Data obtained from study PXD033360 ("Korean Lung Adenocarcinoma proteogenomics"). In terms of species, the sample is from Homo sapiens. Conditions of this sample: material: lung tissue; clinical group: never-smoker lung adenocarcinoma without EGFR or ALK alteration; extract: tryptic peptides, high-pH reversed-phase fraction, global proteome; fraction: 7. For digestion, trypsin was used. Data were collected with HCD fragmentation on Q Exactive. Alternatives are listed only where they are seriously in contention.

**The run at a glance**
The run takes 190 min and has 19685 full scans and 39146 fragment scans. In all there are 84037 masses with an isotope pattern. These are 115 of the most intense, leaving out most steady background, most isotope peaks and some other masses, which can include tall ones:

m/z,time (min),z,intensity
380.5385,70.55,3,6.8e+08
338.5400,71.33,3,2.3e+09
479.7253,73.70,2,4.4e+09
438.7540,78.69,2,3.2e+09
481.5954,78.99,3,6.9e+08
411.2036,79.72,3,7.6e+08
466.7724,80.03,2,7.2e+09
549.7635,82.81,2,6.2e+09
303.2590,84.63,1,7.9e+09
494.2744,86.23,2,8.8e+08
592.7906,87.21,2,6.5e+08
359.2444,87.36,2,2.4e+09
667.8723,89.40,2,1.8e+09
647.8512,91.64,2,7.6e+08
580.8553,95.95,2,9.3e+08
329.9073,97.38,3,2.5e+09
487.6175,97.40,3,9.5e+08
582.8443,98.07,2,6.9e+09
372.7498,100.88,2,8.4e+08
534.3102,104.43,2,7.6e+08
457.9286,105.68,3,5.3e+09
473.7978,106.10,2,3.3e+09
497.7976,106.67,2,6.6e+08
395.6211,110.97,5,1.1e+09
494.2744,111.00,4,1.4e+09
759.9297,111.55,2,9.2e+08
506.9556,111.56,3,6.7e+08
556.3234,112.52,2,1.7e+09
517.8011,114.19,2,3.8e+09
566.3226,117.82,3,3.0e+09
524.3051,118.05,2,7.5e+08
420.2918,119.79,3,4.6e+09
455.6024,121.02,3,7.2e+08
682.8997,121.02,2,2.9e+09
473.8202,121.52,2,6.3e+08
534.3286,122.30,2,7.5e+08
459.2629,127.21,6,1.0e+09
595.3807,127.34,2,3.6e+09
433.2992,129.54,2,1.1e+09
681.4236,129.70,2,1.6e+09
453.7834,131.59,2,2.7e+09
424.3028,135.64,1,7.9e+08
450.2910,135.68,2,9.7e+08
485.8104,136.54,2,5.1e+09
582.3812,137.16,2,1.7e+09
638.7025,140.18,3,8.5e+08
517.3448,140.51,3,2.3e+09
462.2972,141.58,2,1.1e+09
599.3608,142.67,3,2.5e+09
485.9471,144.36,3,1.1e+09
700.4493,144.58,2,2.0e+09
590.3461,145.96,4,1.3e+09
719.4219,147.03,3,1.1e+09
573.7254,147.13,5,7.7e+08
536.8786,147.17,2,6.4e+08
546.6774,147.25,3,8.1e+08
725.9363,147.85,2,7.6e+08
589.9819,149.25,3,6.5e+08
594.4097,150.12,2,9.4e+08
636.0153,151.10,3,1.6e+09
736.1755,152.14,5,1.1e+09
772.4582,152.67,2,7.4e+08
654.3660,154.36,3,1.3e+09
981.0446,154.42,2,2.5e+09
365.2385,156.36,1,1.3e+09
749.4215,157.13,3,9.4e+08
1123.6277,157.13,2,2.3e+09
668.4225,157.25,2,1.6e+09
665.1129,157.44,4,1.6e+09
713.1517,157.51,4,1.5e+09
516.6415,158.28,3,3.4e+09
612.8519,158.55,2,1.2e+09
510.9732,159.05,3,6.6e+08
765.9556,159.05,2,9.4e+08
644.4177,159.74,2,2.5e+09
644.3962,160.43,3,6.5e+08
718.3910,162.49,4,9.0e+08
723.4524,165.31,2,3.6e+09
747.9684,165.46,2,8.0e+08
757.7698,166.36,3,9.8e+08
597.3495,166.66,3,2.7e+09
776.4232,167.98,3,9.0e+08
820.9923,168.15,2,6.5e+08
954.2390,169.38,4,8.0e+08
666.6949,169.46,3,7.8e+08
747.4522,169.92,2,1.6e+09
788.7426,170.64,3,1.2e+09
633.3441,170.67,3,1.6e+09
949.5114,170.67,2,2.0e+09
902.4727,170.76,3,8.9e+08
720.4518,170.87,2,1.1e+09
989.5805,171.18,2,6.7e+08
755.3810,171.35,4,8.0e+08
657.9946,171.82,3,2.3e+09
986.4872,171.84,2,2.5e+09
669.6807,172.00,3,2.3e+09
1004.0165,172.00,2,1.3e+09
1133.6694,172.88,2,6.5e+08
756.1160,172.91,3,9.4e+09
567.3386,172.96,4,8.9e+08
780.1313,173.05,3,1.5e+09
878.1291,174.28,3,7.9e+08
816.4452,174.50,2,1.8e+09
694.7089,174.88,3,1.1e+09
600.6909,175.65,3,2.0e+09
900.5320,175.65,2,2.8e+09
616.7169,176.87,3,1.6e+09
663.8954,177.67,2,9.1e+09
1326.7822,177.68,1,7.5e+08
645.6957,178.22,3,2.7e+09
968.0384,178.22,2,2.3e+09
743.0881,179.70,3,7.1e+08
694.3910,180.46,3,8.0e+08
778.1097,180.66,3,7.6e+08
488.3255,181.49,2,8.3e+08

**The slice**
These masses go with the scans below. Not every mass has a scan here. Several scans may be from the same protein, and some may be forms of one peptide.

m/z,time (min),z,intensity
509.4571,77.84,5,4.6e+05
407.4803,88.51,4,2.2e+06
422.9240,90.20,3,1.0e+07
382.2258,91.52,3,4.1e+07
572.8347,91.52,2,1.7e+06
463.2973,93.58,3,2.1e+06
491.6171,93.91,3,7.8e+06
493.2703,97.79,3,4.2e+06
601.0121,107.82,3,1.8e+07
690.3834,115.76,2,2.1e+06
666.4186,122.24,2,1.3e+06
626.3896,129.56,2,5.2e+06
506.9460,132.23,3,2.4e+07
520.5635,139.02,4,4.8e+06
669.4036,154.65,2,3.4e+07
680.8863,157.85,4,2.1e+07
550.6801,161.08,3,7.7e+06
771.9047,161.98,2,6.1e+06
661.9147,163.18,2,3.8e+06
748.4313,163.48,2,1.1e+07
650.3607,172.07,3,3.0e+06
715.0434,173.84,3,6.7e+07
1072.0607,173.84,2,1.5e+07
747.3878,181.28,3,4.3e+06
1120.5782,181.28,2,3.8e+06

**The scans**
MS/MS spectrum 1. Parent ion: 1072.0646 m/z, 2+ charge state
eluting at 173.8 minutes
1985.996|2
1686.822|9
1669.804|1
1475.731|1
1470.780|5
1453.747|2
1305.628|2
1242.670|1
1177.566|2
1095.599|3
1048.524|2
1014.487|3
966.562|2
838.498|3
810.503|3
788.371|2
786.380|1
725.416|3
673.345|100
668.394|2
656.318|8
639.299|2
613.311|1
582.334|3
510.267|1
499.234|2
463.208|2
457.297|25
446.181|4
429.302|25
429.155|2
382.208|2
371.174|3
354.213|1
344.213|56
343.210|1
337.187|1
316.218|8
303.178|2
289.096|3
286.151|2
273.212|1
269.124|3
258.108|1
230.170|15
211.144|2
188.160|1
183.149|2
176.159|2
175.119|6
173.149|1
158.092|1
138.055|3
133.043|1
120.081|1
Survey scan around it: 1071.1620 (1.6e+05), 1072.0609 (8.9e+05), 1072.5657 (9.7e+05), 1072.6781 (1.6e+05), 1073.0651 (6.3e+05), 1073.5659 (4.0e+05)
Ranking:
1) [TMT6plex]-NIPNGLQEFLDPLC[Carbamidomethyl]QR (confidence 99%)
Source protein: Afadin (AFDN, P55196)
Peak assignments: imm F at 120.081 | imm C(cam) at 133.043 | y1-NH3 at 158.092 | y1 at 175.119 | internal IP-CO at 183.149 | internal IP at 211.144 | cleaved tag at 230.170 | internal QE at 258.108 | internal PNG at 269.124 | y2-NH3 at 286.151 | internal C[Carbamidomethyl]Q at 289.096 | y2 at 303.178 | a1 at 316.218 | b1 at 344.213 | internal PLC[Carbamidomethyl] at 371.174 | internal IPNG at 382.208 | a2 at 429.302 | y3-NH3 at 446.181 | b2 at 457.297 | y3 at 463.208 | internal PLC[Carbamidomethyl]Q at 499.234 | internal PNGLQ at 510.267 | y5-NH3 at 656.318 | b4 at 668.394 | y5 at 673.345 | b5 at 725.416 | y13-H2O(2+) at 786.380 | y6 at 788.371 | a6 at 810.503 | b6 at 838.498 | b7 at 966.562 | y8 at 1048.524 | b8 at 1095.599 | y9 at 1177.566 | b9 at 1242.670 | y10 at 1305.628 | b11-NH3 at 1453.747 | b11 at 1470.780 | y12 at 1475.731 | y14-NH3 at 1669.804 | y14 at 1686.822

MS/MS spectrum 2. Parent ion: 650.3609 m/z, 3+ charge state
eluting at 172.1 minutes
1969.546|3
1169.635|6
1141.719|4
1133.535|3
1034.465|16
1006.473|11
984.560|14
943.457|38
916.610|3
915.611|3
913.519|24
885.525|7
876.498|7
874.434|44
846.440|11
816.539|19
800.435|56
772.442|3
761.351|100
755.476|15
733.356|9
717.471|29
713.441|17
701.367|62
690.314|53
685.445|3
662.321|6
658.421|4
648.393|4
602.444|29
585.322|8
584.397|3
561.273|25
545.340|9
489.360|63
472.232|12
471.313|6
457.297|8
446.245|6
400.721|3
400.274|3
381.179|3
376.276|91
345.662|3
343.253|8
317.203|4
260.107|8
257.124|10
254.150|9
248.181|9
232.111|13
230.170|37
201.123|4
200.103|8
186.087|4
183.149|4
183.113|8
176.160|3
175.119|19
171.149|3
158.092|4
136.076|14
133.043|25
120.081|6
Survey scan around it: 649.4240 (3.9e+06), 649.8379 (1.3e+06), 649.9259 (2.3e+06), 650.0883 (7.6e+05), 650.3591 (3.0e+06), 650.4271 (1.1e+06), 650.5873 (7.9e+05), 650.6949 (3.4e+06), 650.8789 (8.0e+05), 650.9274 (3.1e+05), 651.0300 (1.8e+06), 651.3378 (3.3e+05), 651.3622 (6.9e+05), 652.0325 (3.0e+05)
Ranking:
1) [TMT6plex]-SEDEALC[Carbamidomethyl]VVDLLK[TMT6plex] (confidence 99%)
Source protein: Kinectin (KTN1, Q86UP2)
Peak assignments: imm C(cam) at 133.043 | cleaved tag at 230.170 | internal C[Carbamidomethyl]V-CO at 232.111 | internal C[Carbamidomethyl]V at 260.107 | b1 at 317.203 | y1 at 376.276 | b2 at 446.245 | y2 at 489.360 | b3 at 561.273 | y3 at 602.444 | a4 at 662.321 | b4 at 690.314 | y4 at 717.471 | a5 at 733.356 | b5 at 761.351 | y5 at 816.539 | a6 at 846.440 | b6 at 874.434 | y6 at 915.611 | y6 13C at 916.610 | a7 at 1006.473 | b7 at 1034.465 | b8 at 1133.535

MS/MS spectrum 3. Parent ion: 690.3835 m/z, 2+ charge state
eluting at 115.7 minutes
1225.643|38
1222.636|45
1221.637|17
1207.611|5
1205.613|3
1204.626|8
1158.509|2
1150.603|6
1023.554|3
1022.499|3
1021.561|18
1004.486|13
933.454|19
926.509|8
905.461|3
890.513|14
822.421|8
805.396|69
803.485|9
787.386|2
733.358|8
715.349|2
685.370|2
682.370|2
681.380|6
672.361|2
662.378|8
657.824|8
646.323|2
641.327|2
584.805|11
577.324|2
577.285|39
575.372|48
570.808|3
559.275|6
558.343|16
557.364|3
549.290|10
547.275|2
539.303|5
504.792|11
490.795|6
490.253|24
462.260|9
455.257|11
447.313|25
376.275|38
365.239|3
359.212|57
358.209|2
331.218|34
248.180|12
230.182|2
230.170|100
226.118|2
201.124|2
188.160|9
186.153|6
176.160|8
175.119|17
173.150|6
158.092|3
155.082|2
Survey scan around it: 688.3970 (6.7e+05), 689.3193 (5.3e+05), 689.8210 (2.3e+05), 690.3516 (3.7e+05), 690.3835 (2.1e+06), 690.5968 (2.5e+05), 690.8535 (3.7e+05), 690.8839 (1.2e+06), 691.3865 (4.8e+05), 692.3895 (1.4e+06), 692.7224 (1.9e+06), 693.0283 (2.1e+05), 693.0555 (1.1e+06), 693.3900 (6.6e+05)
Ranking:
1) [TMT6plex]-EMSIDQAK[TMT6plex] (confidence 99%)
Source protein: Solute carrier family 12 member 2 (SLC12A2, P55011)
Peak assignments: internal SI at 201.124 | cleaved tag at 230.170 | a1 at 331.218 | b1 at 359.212 | y1 at 376.275 | y2 at 447.313 | a2 at 462.260 | b2 at 490.253 | a3 at 549.290 | y3-H2O at 557.364 | y3-NH3 at 558.343 | b3-H2O at 559.275 | y3 at 575.372 | b3 at 577.285 | b4-H2O at 672.361 | prec-H2O(2+) at 681.380 | b5-H2O at 787.386 | y5 at 803.485 | b5 at 805.396 | y6 at 890.513 | a6 at 905.461 | b6 at 933.454 | b7 at 1004.486 | y7 at 1021.561

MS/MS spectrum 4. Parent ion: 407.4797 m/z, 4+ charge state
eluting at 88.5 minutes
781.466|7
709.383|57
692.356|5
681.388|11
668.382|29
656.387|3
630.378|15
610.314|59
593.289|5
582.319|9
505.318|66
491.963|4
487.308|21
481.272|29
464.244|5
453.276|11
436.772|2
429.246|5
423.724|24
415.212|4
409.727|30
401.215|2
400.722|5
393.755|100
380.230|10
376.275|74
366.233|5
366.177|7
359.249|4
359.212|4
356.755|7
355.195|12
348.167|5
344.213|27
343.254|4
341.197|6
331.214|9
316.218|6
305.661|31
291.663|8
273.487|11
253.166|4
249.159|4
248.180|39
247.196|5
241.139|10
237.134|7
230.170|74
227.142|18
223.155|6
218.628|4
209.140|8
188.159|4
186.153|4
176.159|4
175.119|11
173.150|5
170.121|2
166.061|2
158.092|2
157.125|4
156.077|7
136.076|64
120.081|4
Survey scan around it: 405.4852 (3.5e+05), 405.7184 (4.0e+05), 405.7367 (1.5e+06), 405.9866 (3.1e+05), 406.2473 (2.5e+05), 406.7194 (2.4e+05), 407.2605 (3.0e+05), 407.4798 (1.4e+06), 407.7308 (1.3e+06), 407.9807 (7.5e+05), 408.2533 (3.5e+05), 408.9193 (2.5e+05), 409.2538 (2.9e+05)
Ranking:
1) [TMT6plex]-NHEVHIYEK[TMT6plex] (confidence 99%)
Source protein: Actin-related protein 2/3 complex subunit 1B (ARPC1B, O15143)
Peak assignments: imm Y at 136.076 | internal VH-CO at 209.140 | cleaved tag at 230.170 | internal VH at 237.134 | b2(2+) at 241.139 | y2(2+) at 253.166 | b3(2+) at 305.661 | a1 at 316.218 | b1 at 344.213 | internal HEV-H2O at 348.167 | b4(2+) at 355.195 | y1-NH3 at 359.249 | internal HEV at 366.177 | y1 at 376.275 | b5-NH3(2+) at 415.212 | b5(2+) at 423.724 | a2 at 453.276 | b2-NH3 at 464.244 | b2 at 481.272 | y2-H2O at 487.308 | y2 at 505.318 | a3 at 582.319 | b3-NH3 at 593.289 | b3 at 610.314 | y3 at 668.382 | a4 at 681.388 | b4-NH3 at 692.356 | b4 at 709.383 | y4 at 781.466

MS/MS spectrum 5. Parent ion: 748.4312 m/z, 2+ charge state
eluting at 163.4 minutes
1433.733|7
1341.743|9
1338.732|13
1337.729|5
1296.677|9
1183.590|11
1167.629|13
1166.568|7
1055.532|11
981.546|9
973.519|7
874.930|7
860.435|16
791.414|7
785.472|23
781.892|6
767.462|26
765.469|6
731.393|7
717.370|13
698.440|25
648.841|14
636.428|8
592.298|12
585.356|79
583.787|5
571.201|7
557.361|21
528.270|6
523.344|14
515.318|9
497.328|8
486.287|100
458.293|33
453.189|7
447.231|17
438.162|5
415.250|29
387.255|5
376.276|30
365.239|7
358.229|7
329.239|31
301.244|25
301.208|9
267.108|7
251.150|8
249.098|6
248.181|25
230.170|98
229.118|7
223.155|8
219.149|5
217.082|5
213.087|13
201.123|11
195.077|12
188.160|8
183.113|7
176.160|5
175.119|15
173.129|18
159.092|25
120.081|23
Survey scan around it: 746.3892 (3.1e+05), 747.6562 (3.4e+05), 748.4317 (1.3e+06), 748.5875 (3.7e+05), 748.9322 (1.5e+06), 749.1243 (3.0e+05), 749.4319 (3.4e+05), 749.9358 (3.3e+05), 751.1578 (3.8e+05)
Ranking:
1) [TMT6plex]-VWSEELFK[TMT6plex] (confidence 99%)
Source protein: 1-phosphatidylinositol 4,5-bisphosphate phosphodiesterase beta-3 (PLCB3, Q01970)
Peak assignments: imm F at 120.081 | imm W at 159.092 | cleaved tag at 230.170 | a1 at 301.244 | b1 at 329.239 | y1 at 376.276 | b2 at 515.318 | y2 at 523.344 | y3 at 636.428 | b4 at 731.393 | y4 at 765.469 | b5 at 860.435 | b6 at 973.519 | y6 at 981.546 | y7 at 1167.629

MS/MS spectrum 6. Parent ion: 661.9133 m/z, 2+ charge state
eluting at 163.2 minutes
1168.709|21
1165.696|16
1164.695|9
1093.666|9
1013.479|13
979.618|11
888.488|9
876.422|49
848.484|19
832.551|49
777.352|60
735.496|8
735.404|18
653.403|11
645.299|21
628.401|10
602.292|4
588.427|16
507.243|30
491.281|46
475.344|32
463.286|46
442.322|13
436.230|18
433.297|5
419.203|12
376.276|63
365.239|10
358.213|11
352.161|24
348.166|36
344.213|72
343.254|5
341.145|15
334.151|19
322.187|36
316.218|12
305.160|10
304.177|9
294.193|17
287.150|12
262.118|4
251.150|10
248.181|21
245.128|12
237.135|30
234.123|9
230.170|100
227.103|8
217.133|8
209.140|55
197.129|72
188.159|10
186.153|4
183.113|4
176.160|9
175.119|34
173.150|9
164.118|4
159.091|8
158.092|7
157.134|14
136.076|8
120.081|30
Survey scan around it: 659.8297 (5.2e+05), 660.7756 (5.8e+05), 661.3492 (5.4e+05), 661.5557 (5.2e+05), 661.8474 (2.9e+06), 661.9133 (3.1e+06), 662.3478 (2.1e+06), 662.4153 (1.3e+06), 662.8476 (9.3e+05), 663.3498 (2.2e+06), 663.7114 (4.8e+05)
Ranking:
1) [TMT6plex]-NFPFLVK[TMT6plex] (confidence 99%)
Source protein: cAMP-dependent protein kinase catalytic subunit alpha (PRKACA, P17612)
Peak assignments: imm F at 120.081 | cleaved tag at 230.170 | a1 at 316.218 | b1 at 344.213 | internal PFL at 358.213 | y1 at 376.276 | a2 at 463.286 | y2 at 475.344 | b2 at 491.281 | y3 at 588.427 | prec-NH3(2+) at 653.403 | b4 at 735.404 | y4 at 735.496 | y5 at 832.551 | b5 at 848.484 | y6 at 979.618

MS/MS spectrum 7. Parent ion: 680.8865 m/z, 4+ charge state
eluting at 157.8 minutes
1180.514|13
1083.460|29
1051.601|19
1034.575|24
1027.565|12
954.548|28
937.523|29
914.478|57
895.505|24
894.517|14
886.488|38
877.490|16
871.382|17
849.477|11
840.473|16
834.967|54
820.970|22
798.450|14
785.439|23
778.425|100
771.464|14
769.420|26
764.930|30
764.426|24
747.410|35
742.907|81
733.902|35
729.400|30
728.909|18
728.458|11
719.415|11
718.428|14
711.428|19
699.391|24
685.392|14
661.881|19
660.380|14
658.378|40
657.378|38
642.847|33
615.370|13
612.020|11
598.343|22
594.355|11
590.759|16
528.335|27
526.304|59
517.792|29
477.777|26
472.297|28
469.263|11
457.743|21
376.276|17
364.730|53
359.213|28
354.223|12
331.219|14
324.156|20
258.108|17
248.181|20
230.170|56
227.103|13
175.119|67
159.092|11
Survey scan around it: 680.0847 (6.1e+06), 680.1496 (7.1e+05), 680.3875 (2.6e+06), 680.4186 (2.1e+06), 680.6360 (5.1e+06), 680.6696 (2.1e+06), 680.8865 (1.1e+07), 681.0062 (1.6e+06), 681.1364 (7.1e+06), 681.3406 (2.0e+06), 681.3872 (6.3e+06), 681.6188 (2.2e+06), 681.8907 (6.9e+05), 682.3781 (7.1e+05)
Ranking:
1) [TMT6plex]-ELWLDRNQLSALPPELGNLRR isolated at M+1 (confidence 99%)
Source protein: Protein scribble homolog (SCRIB, Q14160)
Peak assignments: imm W at 159.092 | y1 at 175.119 | internal PE at 227.103 | cleaved tag at 230.170 | internal PPE at 324.156 | y2 at 331.219 | b1 at 359.213 | y6(2+) at 364.730 | y8-NH3(2+) at 469.263 | b2 at 472.297 | y8(2+) at 477.777 | y9-NH3(2+) at 517.792 | y9(2+) at 526.304 | y5-NH3 at 598.343 | y16(3+) at 612.020 | y5 at 615.370 | b8(2+) at 642.847 | b3 at 658.378 | y12(2+) at 661.881 | b9(2+) at 699.391 | y6-NH3 at 711.428 | y13(2+) at 718.428 | y6 at 728.458 | b10-H2O(2+) at 733.902 | b10(2+) at 742.907 | b11-H2O(2+) at 769.420 | b4 at 771.464 | b11(2+) at 778.425 | b12(2+) at 834.967 | y7-NH3 at 840.473 | b5 at 886.488 | y8-NH3 at 937.523 | y8 at 954.548 | y9-NH3 at 1034.575 | y9 at 1051.601

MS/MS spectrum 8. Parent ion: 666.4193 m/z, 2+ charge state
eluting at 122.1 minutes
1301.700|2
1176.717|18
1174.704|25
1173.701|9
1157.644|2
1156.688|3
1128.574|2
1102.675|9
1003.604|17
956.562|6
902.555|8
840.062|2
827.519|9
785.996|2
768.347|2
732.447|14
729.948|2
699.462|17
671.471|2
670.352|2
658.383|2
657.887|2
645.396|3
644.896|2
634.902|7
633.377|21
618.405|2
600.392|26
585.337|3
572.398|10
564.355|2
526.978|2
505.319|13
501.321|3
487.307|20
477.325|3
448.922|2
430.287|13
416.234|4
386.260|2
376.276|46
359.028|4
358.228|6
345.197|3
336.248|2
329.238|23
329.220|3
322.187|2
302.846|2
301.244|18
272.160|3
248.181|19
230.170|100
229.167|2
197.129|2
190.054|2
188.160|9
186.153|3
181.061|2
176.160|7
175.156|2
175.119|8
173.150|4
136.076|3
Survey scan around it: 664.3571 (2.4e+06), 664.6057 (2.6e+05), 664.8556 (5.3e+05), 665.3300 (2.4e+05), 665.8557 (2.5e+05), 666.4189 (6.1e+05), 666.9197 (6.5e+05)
Ranking:
1) [TMT6plex]-VTGIVQEK[TMT6plex] (confidence 99%)
Source protein: E3 ubiquitin-protein ligase RNF123 (RNF123, Q5XPI4)
Peak assignments: cleaved tag at 230.170 | internal TGI at 272.160 | a1 at 301.244 | b1 at 329.238 | y1 at 376.276 | b2 at 430.287 | b3 at 487.307 | y2 at 505.319 | a4 at 572.398 | b4 at 600.392 | y3 at 633.377 | a5 at 671.471 | b5 at 699.462 | y4 at 732.447 | b6 at 827.519 | y6 at 902.555 | b7 at 956.562 | y7 at 1003.604

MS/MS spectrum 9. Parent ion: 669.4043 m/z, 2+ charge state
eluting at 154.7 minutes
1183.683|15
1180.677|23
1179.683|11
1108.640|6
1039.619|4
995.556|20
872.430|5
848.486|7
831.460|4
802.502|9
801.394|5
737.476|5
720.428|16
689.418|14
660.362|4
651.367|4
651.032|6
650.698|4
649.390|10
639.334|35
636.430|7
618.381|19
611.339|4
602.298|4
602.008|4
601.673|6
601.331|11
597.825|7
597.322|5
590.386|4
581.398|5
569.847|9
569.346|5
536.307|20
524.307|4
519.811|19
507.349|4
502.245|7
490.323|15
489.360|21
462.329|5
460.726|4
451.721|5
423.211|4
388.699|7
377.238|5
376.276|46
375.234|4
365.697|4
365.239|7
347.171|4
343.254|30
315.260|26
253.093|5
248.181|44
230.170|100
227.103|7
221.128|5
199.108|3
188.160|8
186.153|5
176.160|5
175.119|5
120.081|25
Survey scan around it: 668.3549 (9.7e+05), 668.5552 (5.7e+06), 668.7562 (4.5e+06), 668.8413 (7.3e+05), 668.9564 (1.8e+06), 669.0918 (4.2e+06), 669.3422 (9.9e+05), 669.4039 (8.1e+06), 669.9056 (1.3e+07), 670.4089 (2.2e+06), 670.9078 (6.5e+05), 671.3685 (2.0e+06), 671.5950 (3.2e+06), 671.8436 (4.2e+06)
Ranking:
1) [TMT6plex]-IFQALC[Carbamidomethyl]K[TMT6plex] (confidence 99%)
Source protein: Solute carrier family 12 member 2 (SLC12A2, P55011)
Peak assignments: imm F at 120.081 | cleaved tag at 230.170 | a1 at 315.260 | b1 at 343.254 | internal FQA at 347.171 | y1 at 376.276 | a2 at 462.329 | b2 at 490.323 | y2 at 536.307 | a3 at 590.386 | b3 at 618.381 | y3 at 649.390 | b4 at 689.418 | y4 at 720.428 | b5 at 802.502 | y5-NH3 at 831.460 | y5 at 848.486 | y6 at 995.556

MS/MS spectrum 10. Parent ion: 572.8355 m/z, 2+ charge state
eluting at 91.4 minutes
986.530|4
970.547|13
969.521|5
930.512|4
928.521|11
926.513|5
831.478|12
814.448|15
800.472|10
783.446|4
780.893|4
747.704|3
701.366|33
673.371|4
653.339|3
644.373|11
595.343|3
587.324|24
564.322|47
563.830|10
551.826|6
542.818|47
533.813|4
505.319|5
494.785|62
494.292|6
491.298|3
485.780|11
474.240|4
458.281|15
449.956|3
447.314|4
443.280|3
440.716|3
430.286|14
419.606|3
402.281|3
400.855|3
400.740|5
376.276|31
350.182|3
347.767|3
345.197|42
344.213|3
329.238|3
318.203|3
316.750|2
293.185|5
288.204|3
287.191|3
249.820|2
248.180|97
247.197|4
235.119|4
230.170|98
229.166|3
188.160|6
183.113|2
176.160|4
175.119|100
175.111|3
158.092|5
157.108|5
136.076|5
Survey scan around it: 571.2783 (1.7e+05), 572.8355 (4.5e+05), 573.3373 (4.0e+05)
Ranking:
1) [TMT6plex]-DIENLRR (confidence 90%)
Source protein: Kinectin (KTN1, Q86UP2)
Peak assignments: y1-H2O at 157.108 | y1-NH3 at 158.092 | y1 at 175.119 | cleaved tag at 230.170 | b1 at 345.197 | y6(2+) at 400.740 | a2 at 430.286 | b2 at 458.281 | b6(2+) at 485.780 | prec-H2O(2+) at 563.830 | prec-NH3(2+) at 564.322 | b3 at 587.324 | a4 at 673.371 | b4 at 701.366 | y6-NH3 at 783.446 | y6 at 800.472 | b5 at 814.448 | b6 at 970.547

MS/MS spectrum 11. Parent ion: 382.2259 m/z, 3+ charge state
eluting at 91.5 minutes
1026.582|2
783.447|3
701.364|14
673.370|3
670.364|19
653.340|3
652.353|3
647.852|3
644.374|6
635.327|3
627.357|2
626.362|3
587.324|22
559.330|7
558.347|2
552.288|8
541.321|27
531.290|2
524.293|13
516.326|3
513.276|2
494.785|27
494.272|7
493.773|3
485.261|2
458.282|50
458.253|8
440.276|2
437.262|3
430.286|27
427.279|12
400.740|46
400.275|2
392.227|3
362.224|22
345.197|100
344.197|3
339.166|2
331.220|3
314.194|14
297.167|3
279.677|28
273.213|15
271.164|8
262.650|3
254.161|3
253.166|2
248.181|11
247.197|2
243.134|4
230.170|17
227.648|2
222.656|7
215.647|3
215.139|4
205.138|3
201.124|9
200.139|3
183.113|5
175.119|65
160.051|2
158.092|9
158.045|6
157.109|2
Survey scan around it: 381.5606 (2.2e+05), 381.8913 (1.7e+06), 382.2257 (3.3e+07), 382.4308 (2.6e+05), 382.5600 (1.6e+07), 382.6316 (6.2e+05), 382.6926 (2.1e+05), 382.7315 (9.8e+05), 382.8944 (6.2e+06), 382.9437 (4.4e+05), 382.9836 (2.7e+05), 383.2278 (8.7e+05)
Same neutral mass as scan 10, in a different charge state and at about the same time. Recurring here: scan 10's b1, b2, b3, b4, y1 and y6(2+).
Ranking:
1) [TMT6plex]-DIENLRR (confidence 99%)
Source protein: Kinectin (KTN1, Q86UP2)
Peak assignments: y1-H2O at 157.109 | y1-NH3 at 158.092 | y1 at 175.119 | internal IE-CO at 215.139 | y3(2+) at 222.656 | cleaved tag at 230.170 | internal IE at 243.134 | y4-NH3(2+) at 271.164 | y4(2+) at 279.677 | y2-NH3 at 314.194 | y2 at 331.220 | y5(2+) at 344.197 | b1 at 345.197 | y6-NH3(2+) at 392.227 | y6(2+) at 400.740 | y3-NH3 at 427.279 | a2 at 430.286 | b2-H2O at 440.276 | b2 at 458.282 | internal ENLR at 513.276 | y4-NH3 at 541.321 | y4 at 558.347 | a3 at 559.330 | b3 at 587.324 | y5-NH3 at 670.364 | a4 at 673.370 | b4 at 701.364 | y6-NH3 at 783.447

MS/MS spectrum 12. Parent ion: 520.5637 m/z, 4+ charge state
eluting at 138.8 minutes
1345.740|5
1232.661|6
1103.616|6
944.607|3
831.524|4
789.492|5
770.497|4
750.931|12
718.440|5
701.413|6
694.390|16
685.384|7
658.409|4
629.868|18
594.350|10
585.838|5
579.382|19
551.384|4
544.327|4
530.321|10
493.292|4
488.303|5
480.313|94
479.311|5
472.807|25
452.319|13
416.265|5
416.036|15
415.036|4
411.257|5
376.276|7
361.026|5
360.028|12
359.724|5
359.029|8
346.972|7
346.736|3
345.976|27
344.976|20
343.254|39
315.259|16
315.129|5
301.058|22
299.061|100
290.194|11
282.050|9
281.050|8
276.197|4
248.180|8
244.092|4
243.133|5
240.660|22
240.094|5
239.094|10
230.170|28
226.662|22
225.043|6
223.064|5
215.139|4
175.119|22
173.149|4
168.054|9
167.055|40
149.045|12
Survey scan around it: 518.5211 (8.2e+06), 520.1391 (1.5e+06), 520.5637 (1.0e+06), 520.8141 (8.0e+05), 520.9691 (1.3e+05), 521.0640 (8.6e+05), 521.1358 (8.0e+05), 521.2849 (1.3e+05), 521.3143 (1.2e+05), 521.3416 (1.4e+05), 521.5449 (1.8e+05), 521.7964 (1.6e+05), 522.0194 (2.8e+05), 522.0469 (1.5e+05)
Ranking:
1) [TMT6plex]-IHVLEAQDLIAK[TMT6plex]DR (confidence 99%)
Source protein: Extended synaptotagmin-1 (ESYT1, Q9BSJ8)
Peak assignments: y1 at 175.119 | internal LE-CO at 215.139 | cleaved tag at 230.170 | b2(2+) at 240.660 | internal LE at 243.133 | internal QD at 244.092 | b3(2+) at 290.194 | internal AQD at 315.129 | a1 at 315.259 | b1 at 343.254 | b4(2+) at 346.736 | y4(2+) at 359.724 | b5(2+) at 411.257 | y5(2+) at 416.265 | a2 at 452.319 | y6(2+) at 472.807 | b2 at 480.313 | y7(2+) at 530.321 | internal AK[TMT6plex]D at 544.327 | a3 at 551.384 | b3 at 579.382 | y8-NH3(2+) at 585.838 | y8(2+) at 594.350 | y9(2+) at 629.868 | y10-H2O(2+) at 685.384 | y10(2+) at 694.390 | y4-NH3 at 701.413 | y4 at 718.440 | y11(2+) at 750.931 | y5 at 831.524 | y6 at 944.607

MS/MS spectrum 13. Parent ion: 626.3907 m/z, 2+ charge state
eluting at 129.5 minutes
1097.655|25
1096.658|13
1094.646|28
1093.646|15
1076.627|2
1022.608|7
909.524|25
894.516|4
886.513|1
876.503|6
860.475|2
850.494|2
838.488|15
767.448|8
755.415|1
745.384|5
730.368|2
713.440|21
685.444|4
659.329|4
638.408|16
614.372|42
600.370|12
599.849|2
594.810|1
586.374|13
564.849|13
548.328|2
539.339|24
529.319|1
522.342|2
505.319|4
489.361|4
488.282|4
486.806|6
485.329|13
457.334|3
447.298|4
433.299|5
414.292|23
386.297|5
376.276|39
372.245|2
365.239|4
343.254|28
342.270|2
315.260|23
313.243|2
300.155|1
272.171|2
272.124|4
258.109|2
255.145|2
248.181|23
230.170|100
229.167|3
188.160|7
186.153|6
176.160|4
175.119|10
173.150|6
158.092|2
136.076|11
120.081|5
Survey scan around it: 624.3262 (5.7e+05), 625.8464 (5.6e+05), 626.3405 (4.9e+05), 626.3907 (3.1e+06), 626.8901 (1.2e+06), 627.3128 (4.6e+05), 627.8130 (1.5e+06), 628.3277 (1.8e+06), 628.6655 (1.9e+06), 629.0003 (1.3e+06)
Ranking:
1) [TMT6plex]-LAAEVYK[TMT6plex] (confidence 99%)
Source protein: Afadin (AFDN, P55196)
Peak assignments: imm Y at 136.076 | cleaved tag at 230.170 | internal AAE at 272.124 | internal AEV at 300.155 | a1 at 315.260 | b1 at 343.254 | y1 at 376.276 | a2 at 386.297 | b2 at 414.292 | a3 at 457.334 | b3 at 485.329 | y2 at 539.339 | a4 at 586.374 | b4 at 614.372 | y3 at 638.408 | a5 at 685.444 | b5 at 713.440 | y4 at 767.448 | y5 at 838.488 | b6 at 876.503 | y6 at 909.524

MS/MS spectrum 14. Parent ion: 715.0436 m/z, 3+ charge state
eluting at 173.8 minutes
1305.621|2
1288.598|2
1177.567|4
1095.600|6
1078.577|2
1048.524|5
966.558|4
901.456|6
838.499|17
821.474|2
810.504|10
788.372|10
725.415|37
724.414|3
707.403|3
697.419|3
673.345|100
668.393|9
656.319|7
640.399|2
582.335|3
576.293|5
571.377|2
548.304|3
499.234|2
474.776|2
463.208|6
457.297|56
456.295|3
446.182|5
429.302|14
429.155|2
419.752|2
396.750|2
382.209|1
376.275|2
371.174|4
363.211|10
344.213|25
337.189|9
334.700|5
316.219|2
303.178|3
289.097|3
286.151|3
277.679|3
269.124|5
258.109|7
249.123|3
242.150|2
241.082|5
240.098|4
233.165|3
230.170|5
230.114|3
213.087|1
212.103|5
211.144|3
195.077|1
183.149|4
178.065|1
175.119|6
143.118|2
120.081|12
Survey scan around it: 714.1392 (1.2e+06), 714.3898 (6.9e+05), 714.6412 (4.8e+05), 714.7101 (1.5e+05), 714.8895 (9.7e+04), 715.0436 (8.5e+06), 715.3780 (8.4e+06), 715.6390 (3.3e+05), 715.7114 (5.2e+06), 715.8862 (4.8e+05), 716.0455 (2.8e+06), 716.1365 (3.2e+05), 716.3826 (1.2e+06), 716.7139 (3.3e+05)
The same neutral mass as scan 1, in a different charge state and at about the same time. Shared peaks include that scan's y1, y2, y3, y5, y6, y8, y9 and y10.
Ranking:
1) [TMT6plex]-NIPNGLQEFLDPLC[Carbamidomethyl]QR (confidence 99%)
Source protein: Afadin (AFDN, P55196)
Peak assignments: imm F at 120.081 | y1 at 175.119 | internal IP-CO at 183.149 | internal IP at 211.144 | internal PN at 212.103 | internal DP at 213.087 | internal QE-CO at 230.114 | cleaved tag at 230.170 | internal QE-H2O at 240.098 | internal LQ at 242.150 | internal QE at 258.109 | internal PNG at 269.124 | y2-NH3 at 286.151 | internal C[Carbamidomethyl]Q at 289.097 | y2 at 303.178 | a1 at 316.219 | b1 at 344.213 | internal PLC[Carbamidomethyl] at 371.174 | internal IPNG at 382.209 | a2 at 429.302 | y3-NH3 at 446.182 | b2 at 457.297 | y3 at 463.208 | internal PLC[Carbamidomethyl]Q at 499.234 | y4 at 576.293 | a4 at 640.399 | y5-NH3 at 656.319 | b4 at 668.393 | y5 at 673.345 | a5 at 697.419 | b5-H2O at 707.403 | b5 at 725.415 | y6 at 788.372 | a6 at 810.504 | b6-NH3 at 821.474 | b6 at 838.499 | y7 at 901.456 | b7 at 966.558 | y8 at 1048.524 | b8-NH3 at 1078.577 | b8 at 1095.600 | y9 at 1177.567 | y10-NH3 at 1288.598 | y10 at 1305.621

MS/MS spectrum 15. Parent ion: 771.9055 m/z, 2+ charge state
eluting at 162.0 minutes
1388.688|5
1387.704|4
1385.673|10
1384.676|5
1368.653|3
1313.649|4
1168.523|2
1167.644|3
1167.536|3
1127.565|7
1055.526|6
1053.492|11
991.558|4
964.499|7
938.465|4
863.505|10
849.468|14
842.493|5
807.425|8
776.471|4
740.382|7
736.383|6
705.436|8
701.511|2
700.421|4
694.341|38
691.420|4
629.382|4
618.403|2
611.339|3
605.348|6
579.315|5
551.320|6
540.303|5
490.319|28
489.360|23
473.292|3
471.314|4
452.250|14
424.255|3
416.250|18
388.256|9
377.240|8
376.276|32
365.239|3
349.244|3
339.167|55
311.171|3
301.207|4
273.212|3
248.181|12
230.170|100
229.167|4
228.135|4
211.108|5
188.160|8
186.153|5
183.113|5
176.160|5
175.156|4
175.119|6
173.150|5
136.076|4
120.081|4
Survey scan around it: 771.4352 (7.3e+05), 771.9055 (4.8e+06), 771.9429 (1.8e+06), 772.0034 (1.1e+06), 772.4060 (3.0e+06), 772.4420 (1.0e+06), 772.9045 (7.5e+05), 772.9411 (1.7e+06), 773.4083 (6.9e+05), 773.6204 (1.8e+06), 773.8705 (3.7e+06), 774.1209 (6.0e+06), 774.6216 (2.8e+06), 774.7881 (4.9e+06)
Ranking:
1) [TMT6plex]-WYDLMDNK[TMT6plex] (confidence 99%)
Source protein: Extended synaptotagmin-1 (ESYT1, Q9BSJ8)
Peak assignments: imm Y at 136.076 | cleaved tag at 230.170 | y1 at 376.276 | a1 at 388.256 | b1 at 416.250 | y2-NH3 at 473.292 | y2 at 490.319 | a2 at 551.320 | b2 at 579.315 | y3 at 605.348 | b3 at 694.341 | y4 at 736.383 | b4 at 807.425 | y5 at 849.468 | b5 at 938.465 | y6 at 964.499 | b6 at 1053.492 | y7 at 1127.565 | b7 at 1167.536

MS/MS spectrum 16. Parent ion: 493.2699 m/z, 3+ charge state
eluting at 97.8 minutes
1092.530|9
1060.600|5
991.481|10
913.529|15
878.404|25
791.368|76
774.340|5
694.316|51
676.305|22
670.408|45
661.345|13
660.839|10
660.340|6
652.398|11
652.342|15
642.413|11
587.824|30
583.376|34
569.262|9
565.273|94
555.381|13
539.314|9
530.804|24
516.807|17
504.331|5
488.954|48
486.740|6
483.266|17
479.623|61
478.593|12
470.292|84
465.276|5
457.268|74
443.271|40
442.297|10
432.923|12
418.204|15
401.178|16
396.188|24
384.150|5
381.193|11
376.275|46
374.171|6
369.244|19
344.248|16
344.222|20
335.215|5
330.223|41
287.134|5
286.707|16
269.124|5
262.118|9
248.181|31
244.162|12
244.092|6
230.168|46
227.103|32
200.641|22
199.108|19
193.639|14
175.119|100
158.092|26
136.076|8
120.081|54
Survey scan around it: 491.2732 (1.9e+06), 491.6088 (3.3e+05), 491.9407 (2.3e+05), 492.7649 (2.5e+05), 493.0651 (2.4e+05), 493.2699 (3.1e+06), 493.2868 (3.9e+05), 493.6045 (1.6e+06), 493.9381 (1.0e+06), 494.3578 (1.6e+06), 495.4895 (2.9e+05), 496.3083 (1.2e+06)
Ranking:
1) [TMT6plex]-RTLSPEFNER (confidence 99%)
Source protein: Extended synaptotagmin-1 (ESYT1, Q9BSJ8)
Peak assignments: imm F at 120.081 | y1-NH3 at 158.092 | y1 at 175.119 | b1(2+) at 193.639 | internal PE-CO at 199.108 | internal PE at 227.103 | cleaved tag at 230.168 | internal NE at 244.092 | b2(2+) at 244.162 | internal FN at 262.118 | y2-NH3 at 287.134 | b4-H2O(2+) at 335.215 | b4(2+) at 344.222 | internal PEF at 374.171 | y6(2+) at 396.188 | y3-NH3 at 401.178 | y3 at 418.204 | b6(2+) at 457.268 | b2-NH3 at 470.292 | b7(2+) at 530.804 | y4 at 565.273 | b3-NH3 at 583.376 | b8(2+) at 587.824 | b9(2+) at 652.342 | b4-NH3 at 670.408 | y5-H2O at 676.305 | y5 at 694.316 | y6-NH3 at 774.340 | y6 at 791.368 | y7 at 878.404 | b6 at 913.529 | y8 at 991.481 | b7 at 1060.600 | y9 at 1092.530

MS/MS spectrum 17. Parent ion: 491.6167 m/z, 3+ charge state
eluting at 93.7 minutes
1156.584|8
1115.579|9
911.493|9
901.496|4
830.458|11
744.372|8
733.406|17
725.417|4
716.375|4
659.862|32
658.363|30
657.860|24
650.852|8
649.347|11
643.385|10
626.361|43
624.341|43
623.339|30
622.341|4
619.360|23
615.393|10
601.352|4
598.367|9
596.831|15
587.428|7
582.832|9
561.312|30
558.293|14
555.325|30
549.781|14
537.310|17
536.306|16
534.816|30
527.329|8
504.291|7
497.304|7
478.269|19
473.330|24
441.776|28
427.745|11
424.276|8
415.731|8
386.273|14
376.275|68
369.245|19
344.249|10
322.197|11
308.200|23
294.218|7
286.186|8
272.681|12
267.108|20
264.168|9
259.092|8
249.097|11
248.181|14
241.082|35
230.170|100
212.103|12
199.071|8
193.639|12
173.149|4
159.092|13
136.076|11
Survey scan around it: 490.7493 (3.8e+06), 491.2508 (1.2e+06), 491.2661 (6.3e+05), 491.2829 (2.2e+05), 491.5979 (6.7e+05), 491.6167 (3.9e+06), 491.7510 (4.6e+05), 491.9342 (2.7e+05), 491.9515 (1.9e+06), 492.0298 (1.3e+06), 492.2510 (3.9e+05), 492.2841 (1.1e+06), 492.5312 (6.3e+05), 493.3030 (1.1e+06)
Ranking:
1) [TMT6plex]-RWAPNENK[TMT6plex] (confidence 99%)
Source protein: Actin-related protein 2/3 complex subunit 1B (ARPC1B, O15143)
Peak assignments: imm W at 159.092 | b1(2+) at 193.639 | cleaved tag at 230.170 | b3(2+) at 322.197 | y1 at 376.275 | b1 at 386.273 | y5(2+) at 415.731 | b5(2+) at 427.745 | b2-NH3 at 555.325 | y3-H2O at 601.352 | a3 at 615.393 | y3 at 619.360 | b3-NH3 at 626.361 | b3 at 643.385 | y4-NH3 at 716.375 | y4 at 733.406 | y5 at 830.458 | y6 at 901.496

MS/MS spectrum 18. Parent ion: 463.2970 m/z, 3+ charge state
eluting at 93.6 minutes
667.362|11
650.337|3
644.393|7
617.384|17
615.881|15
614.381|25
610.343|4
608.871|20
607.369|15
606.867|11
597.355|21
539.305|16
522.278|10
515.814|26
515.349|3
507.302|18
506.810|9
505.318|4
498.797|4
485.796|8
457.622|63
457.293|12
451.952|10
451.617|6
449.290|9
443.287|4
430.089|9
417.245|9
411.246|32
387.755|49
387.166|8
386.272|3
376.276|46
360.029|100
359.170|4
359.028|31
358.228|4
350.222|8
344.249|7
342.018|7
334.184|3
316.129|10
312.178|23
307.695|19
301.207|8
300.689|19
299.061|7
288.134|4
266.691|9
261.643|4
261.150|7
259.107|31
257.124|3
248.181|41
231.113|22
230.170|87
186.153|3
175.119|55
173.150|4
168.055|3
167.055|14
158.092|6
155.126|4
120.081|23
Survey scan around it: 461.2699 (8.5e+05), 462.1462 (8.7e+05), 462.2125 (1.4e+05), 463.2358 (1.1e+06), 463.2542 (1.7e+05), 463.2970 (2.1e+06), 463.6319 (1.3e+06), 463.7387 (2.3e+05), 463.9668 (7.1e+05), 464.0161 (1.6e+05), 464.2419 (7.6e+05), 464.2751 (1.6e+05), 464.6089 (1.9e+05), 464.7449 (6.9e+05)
Ranking:
1) QQK[TMT6plex]LEK[TMT6plex]R (confidence 50%)
Source protein: Afadin (AFDN, P55196), if the peptide is right
Peak assignments: y1-NH3 at 158.092 | y1 at 175.119 | cleaved tag at 230.170 | b2 at 257.124 | y2(2+) at 266.691 | b3(2+) at 307.695 | y4(2+) at 387.755 | prec-H2O(3+) at 457.293 | prec-NH3(3+) at 457.622 | y2-NH3 at 515.349 | b3-NH3 at 597.355 | b3 at 614.381 | y3-NH3 at 644.393

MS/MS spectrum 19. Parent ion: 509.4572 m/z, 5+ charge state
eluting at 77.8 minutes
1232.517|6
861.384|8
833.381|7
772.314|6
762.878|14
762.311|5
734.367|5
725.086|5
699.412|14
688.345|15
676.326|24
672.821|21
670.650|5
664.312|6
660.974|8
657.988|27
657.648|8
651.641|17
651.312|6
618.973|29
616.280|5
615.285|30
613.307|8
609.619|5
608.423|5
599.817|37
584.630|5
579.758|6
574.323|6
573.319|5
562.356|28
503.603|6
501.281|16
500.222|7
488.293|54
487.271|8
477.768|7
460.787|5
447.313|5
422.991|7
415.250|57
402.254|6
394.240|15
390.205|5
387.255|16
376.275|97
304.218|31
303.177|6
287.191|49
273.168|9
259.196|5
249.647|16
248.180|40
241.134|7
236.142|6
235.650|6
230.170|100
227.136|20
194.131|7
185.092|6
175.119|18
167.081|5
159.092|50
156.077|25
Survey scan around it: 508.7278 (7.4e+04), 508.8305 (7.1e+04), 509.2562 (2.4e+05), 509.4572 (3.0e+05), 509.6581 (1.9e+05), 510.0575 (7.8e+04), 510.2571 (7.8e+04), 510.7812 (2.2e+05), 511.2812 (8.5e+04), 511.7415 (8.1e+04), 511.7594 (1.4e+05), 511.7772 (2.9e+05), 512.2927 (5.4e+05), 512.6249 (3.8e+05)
Ranking:
1) [TMT6plex]-GQTGN[Deamidated]SSRGPGDGGNRDHWK[TMT6plex] isolated at M+1 (confidence 90%)
Source protein: Eukaryotic translation initiation factor 4B (EIF4B, P23588)
Peak assignments: imm W at 159.092 | cleaved tag at 230.170 | a1 at 259.196 | y2-NH3(2+) at 273.168 | b1 at 287.191 | y1 at 376.275 | a2 at 387.255 | b2 at 415.250 | y2 at 562.356 | b4 at 573.319 | b4 13C at 574.323 | y8(2+) at 599.817 | b17(3+) at 615.285 | y15(3+) at 618.973 | b18(3+) at 660.974 | b12-NH3(2+) at 664.312 | b12(2+) at 672.821 | y17(3+) at 676.326 | b5 at 688.345 | y3 at 699.412 | y11(2+) at 734.367 | y12(2+) at 762.878

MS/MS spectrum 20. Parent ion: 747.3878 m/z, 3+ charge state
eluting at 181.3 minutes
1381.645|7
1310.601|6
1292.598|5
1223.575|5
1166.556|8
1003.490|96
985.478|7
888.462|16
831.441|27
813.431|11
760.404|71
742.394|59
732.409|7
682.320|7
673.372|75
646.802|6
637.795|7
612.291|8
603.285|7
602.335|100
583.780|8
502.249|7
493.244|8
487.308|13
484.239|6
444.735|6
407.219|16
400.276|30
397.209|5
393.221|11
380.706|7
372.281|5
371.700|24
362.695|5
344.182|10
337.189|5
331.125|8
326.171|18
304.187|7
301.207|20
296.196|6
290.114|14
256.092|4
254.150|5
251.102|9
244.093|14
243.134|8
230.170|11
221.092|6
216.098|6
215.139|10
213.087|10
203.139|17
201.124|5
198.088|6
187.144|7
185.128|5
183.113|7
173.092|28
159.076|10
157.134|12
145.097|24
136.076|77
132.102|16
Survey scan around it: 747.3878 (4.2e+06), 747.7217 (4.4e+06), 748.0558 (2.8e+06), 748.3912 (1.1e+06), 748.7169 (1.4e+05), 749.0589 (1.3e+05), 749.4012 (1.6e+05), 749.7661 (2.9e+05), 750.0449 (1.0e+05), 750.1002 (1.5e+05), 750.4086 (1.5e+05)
Ranking:
1) [TMT6plex]-AATAESQDYGQDLEGVK[TMT6plex] (confidence 90%)
Source protein: Spectrin beta chain, non-erythrocytic 5 (SPTBN5, Q9NRC6)
Peak assignments: imm Y at 136.076 | internal AT-CO at 145.097 | internal AT at 173.092 | internal SQ-H2O at 198.088 | internal LE-CO at 215.139 | internal SQ at 216.098 | internal YG at 221.092 | cleaved tag at 230.170 | internal LE at 243.134 | internal QD at 244.093 | b1 at 301.207 | internal SQD at 331.125 | b5 at 673.372 | a6 at 732.409 | b6-H2O at 742.394 | b6 at 760.404 | b7 at 888.462 | b8-H2O at 985.478 | b8 at 1003.490 | b9 at 1166.556 | b10 at 1223.575

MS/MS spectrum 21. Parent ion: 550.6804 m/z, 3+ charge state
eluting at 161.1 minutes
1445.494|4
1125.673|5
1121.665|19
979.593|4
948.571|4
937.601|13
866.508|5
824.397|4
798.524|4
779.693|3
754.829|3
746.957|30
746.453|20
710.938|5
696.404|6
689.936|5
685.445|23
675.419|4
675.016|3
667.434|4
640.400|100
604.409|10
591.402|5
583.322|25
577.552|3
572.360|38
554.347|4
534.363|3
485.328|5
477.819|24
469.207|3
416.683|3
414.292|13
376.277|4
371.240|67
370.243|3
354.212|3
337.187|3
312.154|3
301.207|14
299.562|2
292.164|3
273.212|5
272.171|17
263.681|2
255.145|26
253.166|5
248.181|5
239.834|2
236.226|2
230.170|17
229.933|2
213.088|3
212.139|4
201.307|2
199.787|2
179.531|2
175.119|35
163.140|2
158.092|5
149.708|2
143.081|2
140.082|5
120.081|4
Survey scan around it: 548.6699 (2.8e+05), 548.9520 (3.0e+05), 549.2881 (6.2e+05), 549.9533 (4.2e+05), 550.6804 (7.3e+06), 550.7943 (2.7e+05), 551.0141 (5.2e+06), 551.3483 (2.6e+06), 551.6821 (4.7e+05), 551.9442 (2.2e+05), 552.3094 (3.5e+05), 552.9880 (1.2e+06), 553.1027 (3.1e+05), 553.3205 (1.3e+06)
Ranking:
1) [TMT6plex]-AIASLLRLPDVPR (confidence 99%)
Source protein: Solute carrier family 67 member A1 (SLC67A1, Q96BI1)
Peak assignments: y1-NH3 at 158.092 | y1 at 175.119 | internal PD at 213.088 | cleaved tag at 230.170 | y2-NH3 at 255.145 | y2 at 272.171 | a1 at 273.212 | y5(2+) at 292.164 | b1 at 301.207 | internal PDV at 312.154 | y3-NH3 at 354.212 | y3 at 371.240 | b2 at 414.292 | b7(2+) at 477.819 | b3 at 485.328 | b8(2+) at 534.363 | b4-H2O at 554.347 | b4 at 572.360 | y5 at 583.322 | b10(2+) at 640.400 | b5-H2O at 667.434 | y12(2+) at 675.419 | b5 at 685.445 | b11(2+) at 689.936 | y6 at 696.404 | b6 at 798.524 | b7-NH3 at 937.601 | y8-NH3 at 948.571

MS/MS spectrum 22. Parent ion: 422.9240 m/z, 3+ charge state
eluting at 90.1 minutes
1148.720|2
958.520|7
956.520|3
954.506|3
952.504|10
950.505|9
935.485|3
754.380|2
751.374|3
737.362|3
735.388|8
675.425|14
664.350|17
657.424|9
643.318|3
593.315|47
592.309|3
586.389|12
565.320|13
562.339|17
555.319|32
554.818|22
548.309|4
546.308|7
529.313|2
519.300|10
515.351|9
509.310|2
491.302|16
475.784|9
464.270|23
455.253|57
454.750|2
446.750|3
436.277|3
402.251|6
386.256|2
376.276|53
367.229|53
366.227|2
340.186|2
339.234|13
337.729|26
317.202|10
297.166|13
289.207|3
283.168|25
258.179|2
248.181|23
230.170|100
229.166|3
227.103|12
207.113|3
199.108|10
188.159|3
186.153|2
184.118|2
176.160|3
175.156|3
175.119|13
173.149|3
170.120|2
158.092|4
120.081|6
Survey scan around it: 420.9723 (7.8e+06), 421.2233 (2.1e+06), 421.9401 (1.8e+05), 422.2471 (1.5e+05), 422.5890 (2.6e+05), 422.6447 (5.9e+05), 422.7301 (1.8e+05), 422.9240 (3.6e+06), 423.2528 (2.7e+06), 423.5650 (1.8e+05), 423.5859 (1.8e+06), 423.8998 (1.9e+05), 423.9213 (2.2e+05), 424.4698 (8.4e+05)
Ranking:
1) [TMT6plex]-SFEAARK[TMT6plex] (confidence 99%)
Source protein: 1-phosphatidylinositol 4,5-bisphosphate phosphodiesterase beta-3 (PLCB3, Q01970)
Peak assignments: imm F at 120.081 | cleaved tag at 230.170 | y2-NH3(2+) at 258.179 | a1 at 289.207 | b1 at 317.202 | y4(2+) at 337.729 | y1 at 376.276 | y5(2+) at 402.251 | a2 at 436.277 | b2 at 464.270 | y6(2+) at 475.784 | y2-NH3 at 515.351 | a3 at 565.320 | y3-NH3 at 586.389 | b3 at 593.315 | y4-NH3 at 657.424 | b4 at 664.350 | b5 at 735.388

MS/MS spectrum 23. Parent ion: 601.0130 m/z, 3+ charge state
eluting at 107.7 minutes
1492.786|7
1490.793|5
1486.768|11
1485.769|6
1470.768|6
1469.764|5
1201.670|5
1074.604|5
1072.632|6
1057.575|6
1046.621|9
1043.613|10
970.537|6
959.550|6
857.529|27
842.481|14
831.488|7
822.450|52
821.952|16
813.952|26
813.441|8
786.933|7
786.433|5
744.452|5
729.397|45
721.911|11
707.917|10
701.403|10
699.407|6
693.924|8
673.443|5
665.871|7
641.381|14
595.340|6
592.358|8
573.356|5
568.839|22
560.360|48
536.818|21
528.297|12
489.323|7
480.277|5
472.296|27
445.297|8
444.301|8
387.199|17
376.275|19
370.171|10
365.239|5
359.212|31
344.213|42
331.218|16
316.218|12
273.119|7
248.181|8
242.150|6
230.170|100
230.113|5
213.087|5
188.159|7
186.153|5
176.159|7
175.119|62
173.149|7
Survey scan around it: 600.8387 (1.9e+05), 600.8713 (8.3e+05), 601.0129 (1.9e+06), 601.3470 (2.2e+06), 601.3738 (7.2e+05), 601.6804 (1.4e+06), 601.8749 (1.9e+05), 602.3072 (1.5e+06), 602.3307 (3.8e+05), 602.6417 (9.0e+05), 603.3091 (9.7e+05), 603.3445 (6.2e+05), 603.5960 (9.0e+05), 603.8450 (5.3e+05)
Ranking:
1) [TMT6plex]-EIQELQSK[TMT6plex]PDR (confidence 99%)
Source protein: Afadin (AFDN, P55196)
Peak assignments: y1 at 175.119 | internal PD at 213.087 | cleaved tag at 230.170 | internal IQ at 242.150 | y2-NH3 at 273.119 | a1 at 331.218 | b1 at 359.212 | y3-NH3 at 370.171 | y3 at 387.199 | a2 at 444.301 | internal SK[TMT6plex] at 445.297 | b2 at 472.296 | y6(2+) at 480.277 | y7(2+) at 536.818 | internal QSK[TMT6plex] at 573.356 | prec-NH3(3+) at 595.340 | b8-NH3(2+) at 699.407 | a4 at 701.403 | b8(2+) at 707.917 | y10(2+) at 721.911 | b4 at 729.397 | y4 at 744.452 | b10(2+) at 813.952 | y5 at 831.488 | b5 at 842.481 | y6 at 959.550 | b6 at 970.537 | b7 at 1057.575 | y7 at 1072.632 | y8 at 1201.670

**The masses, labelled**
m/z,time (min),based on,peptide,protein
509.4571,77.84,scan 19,[TMT6plex]-GQTGN[Deamidated]SSRGPGDGGNRDHWK[TMT6plex] isolated at M+1,EIF4B
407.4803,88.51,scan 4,[TMT6plex]-NHEVHIYEK[TMT6plex],ARPC1B
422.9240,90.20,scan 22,[TMT6plex]-SFEAARK[TMT6plex],PLCB3
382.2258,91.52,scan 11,[TMT6plex]-DIENLRR,KTN1
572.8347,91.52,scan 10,[TMT6plex]-DIENLRR,KTN1
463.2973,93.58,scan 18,QQK[TMT6plex]LEK[TMT6plex]R (only a guess),"AFDN, if the peptide is right"
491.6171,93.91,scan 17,[TMT6plex]-RWAPNENK[TMT6plex],ARPC1B
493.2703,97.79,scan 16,[TMT6plex]-RTLSPEFNER,ESYT1
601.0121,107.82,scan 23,[TMT6plex]-EIQELQSK[TMT6plex]PDR,AFDN
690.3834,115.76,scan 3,[TMT6plex]-EMSIDQAK[TMT6plex],SLC12A2
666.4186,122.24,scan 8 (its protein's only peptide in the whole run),[TMT6plex]-VTGIVQEK[TMT6plex],RNF123 (rests on one peptide)
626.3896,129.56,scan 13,[TMT6plex]-LAAEVYK[TMT6plex],AFDN
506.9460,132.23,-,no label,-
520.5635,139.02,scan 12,[TMT6plex]-IHVLEAQDLIAK[TMT6plex]DR,ESYT1
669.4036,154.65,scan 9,[TMT6plex]-IFQALC[Carbamidomethyl]K[TMT6plex],SLC12A2
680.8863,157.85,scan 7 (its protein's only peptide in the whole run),[TMT6plex]-ELWLDRNQLSALPPELGNLRR isolated at M+1,SCRIB (rests on one peptide)
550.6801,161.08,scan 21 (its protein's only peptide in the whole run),[TMT6plex]-AIASLLRLPDVPR,SLC67A1 (rests on one peptide)
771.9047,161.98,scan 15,[TMT6plex]-WYDLMDNK[TMT6plex],ESYT1
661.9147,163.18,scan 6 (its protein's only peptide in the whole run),[TMT6plex]-NFPFLVK[TMT6plex],PRKACA (rests on one peptide)
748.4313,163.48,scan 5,[TMT6plex]-VWSEELFK[TMT6plex],PLCB3
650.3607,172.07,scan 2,[TMT6plex]-SEDEALC[Carbamidomethyl]VVDLLK[TMT6plex],KTN1
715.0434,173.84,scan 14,[TMT6plex]-NIPNGLQEFLDPLC[Carbamidomethyl]QR,AFDN
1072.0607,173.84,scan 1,[TMT6plex]-NIPNGLQEFLDPLC[Carbamidomethyl]QR,AFDN
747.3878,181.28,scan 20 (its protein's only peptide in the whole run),[TMT6plex]-AATAESQDYGQDLEGVK[TMT6plex],SPTBN5 (rests on one peptide)
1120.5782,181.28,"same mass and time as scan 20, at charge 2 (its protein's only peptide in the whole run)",[TMT6plex]-AATAESQDYGQDLEGVK[TMT6plex],SPTBN5 (rests on one peptide)

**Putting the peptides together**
- Scans 1, 13, 14 and 23: 3 peptides of Afadin (AFDN, P55196). These scans cover residues 198-204, 947-962 and 1539-1549 of its 1824 residues. Scan 18 may belong here too.
- Scans 2, 10 and 11: 2 peptides of Kinectin (KTN1, Q86UP2). These scans cover residues 297-309 and 1198-1204 of its 1357 residues.
- Scans 3 and 9: 2 peptides of Solute carrier family 12 member 2 (SLC12A2, P55011). These scans cover residues 625-631 and 834-841 of its 1212 residues.
- Scans 4 and 17: 2 peptides of Actin-related protein 2/3 complex subunit 1B (ARPC1B, O15143). These scans cover residues 29-37 and 103-110 of its 372 residues.
- Scans 5 and 22: 2 peptides of 1-phosphatidylinositol 4,5-bisphosphate phosphodiesterase beta-3 (PLCB3, Q01970). These scans cover residues 130-137 and 604-610 of its 1234 residues.
- Scans 12, 15 and 16: 3 peptides of Extended synaptotagmin-1 (ESYT1, Q9BSJ8). These scans cover residues 651-664, 1031-1040 and 1092-1099 of its 1104 residues.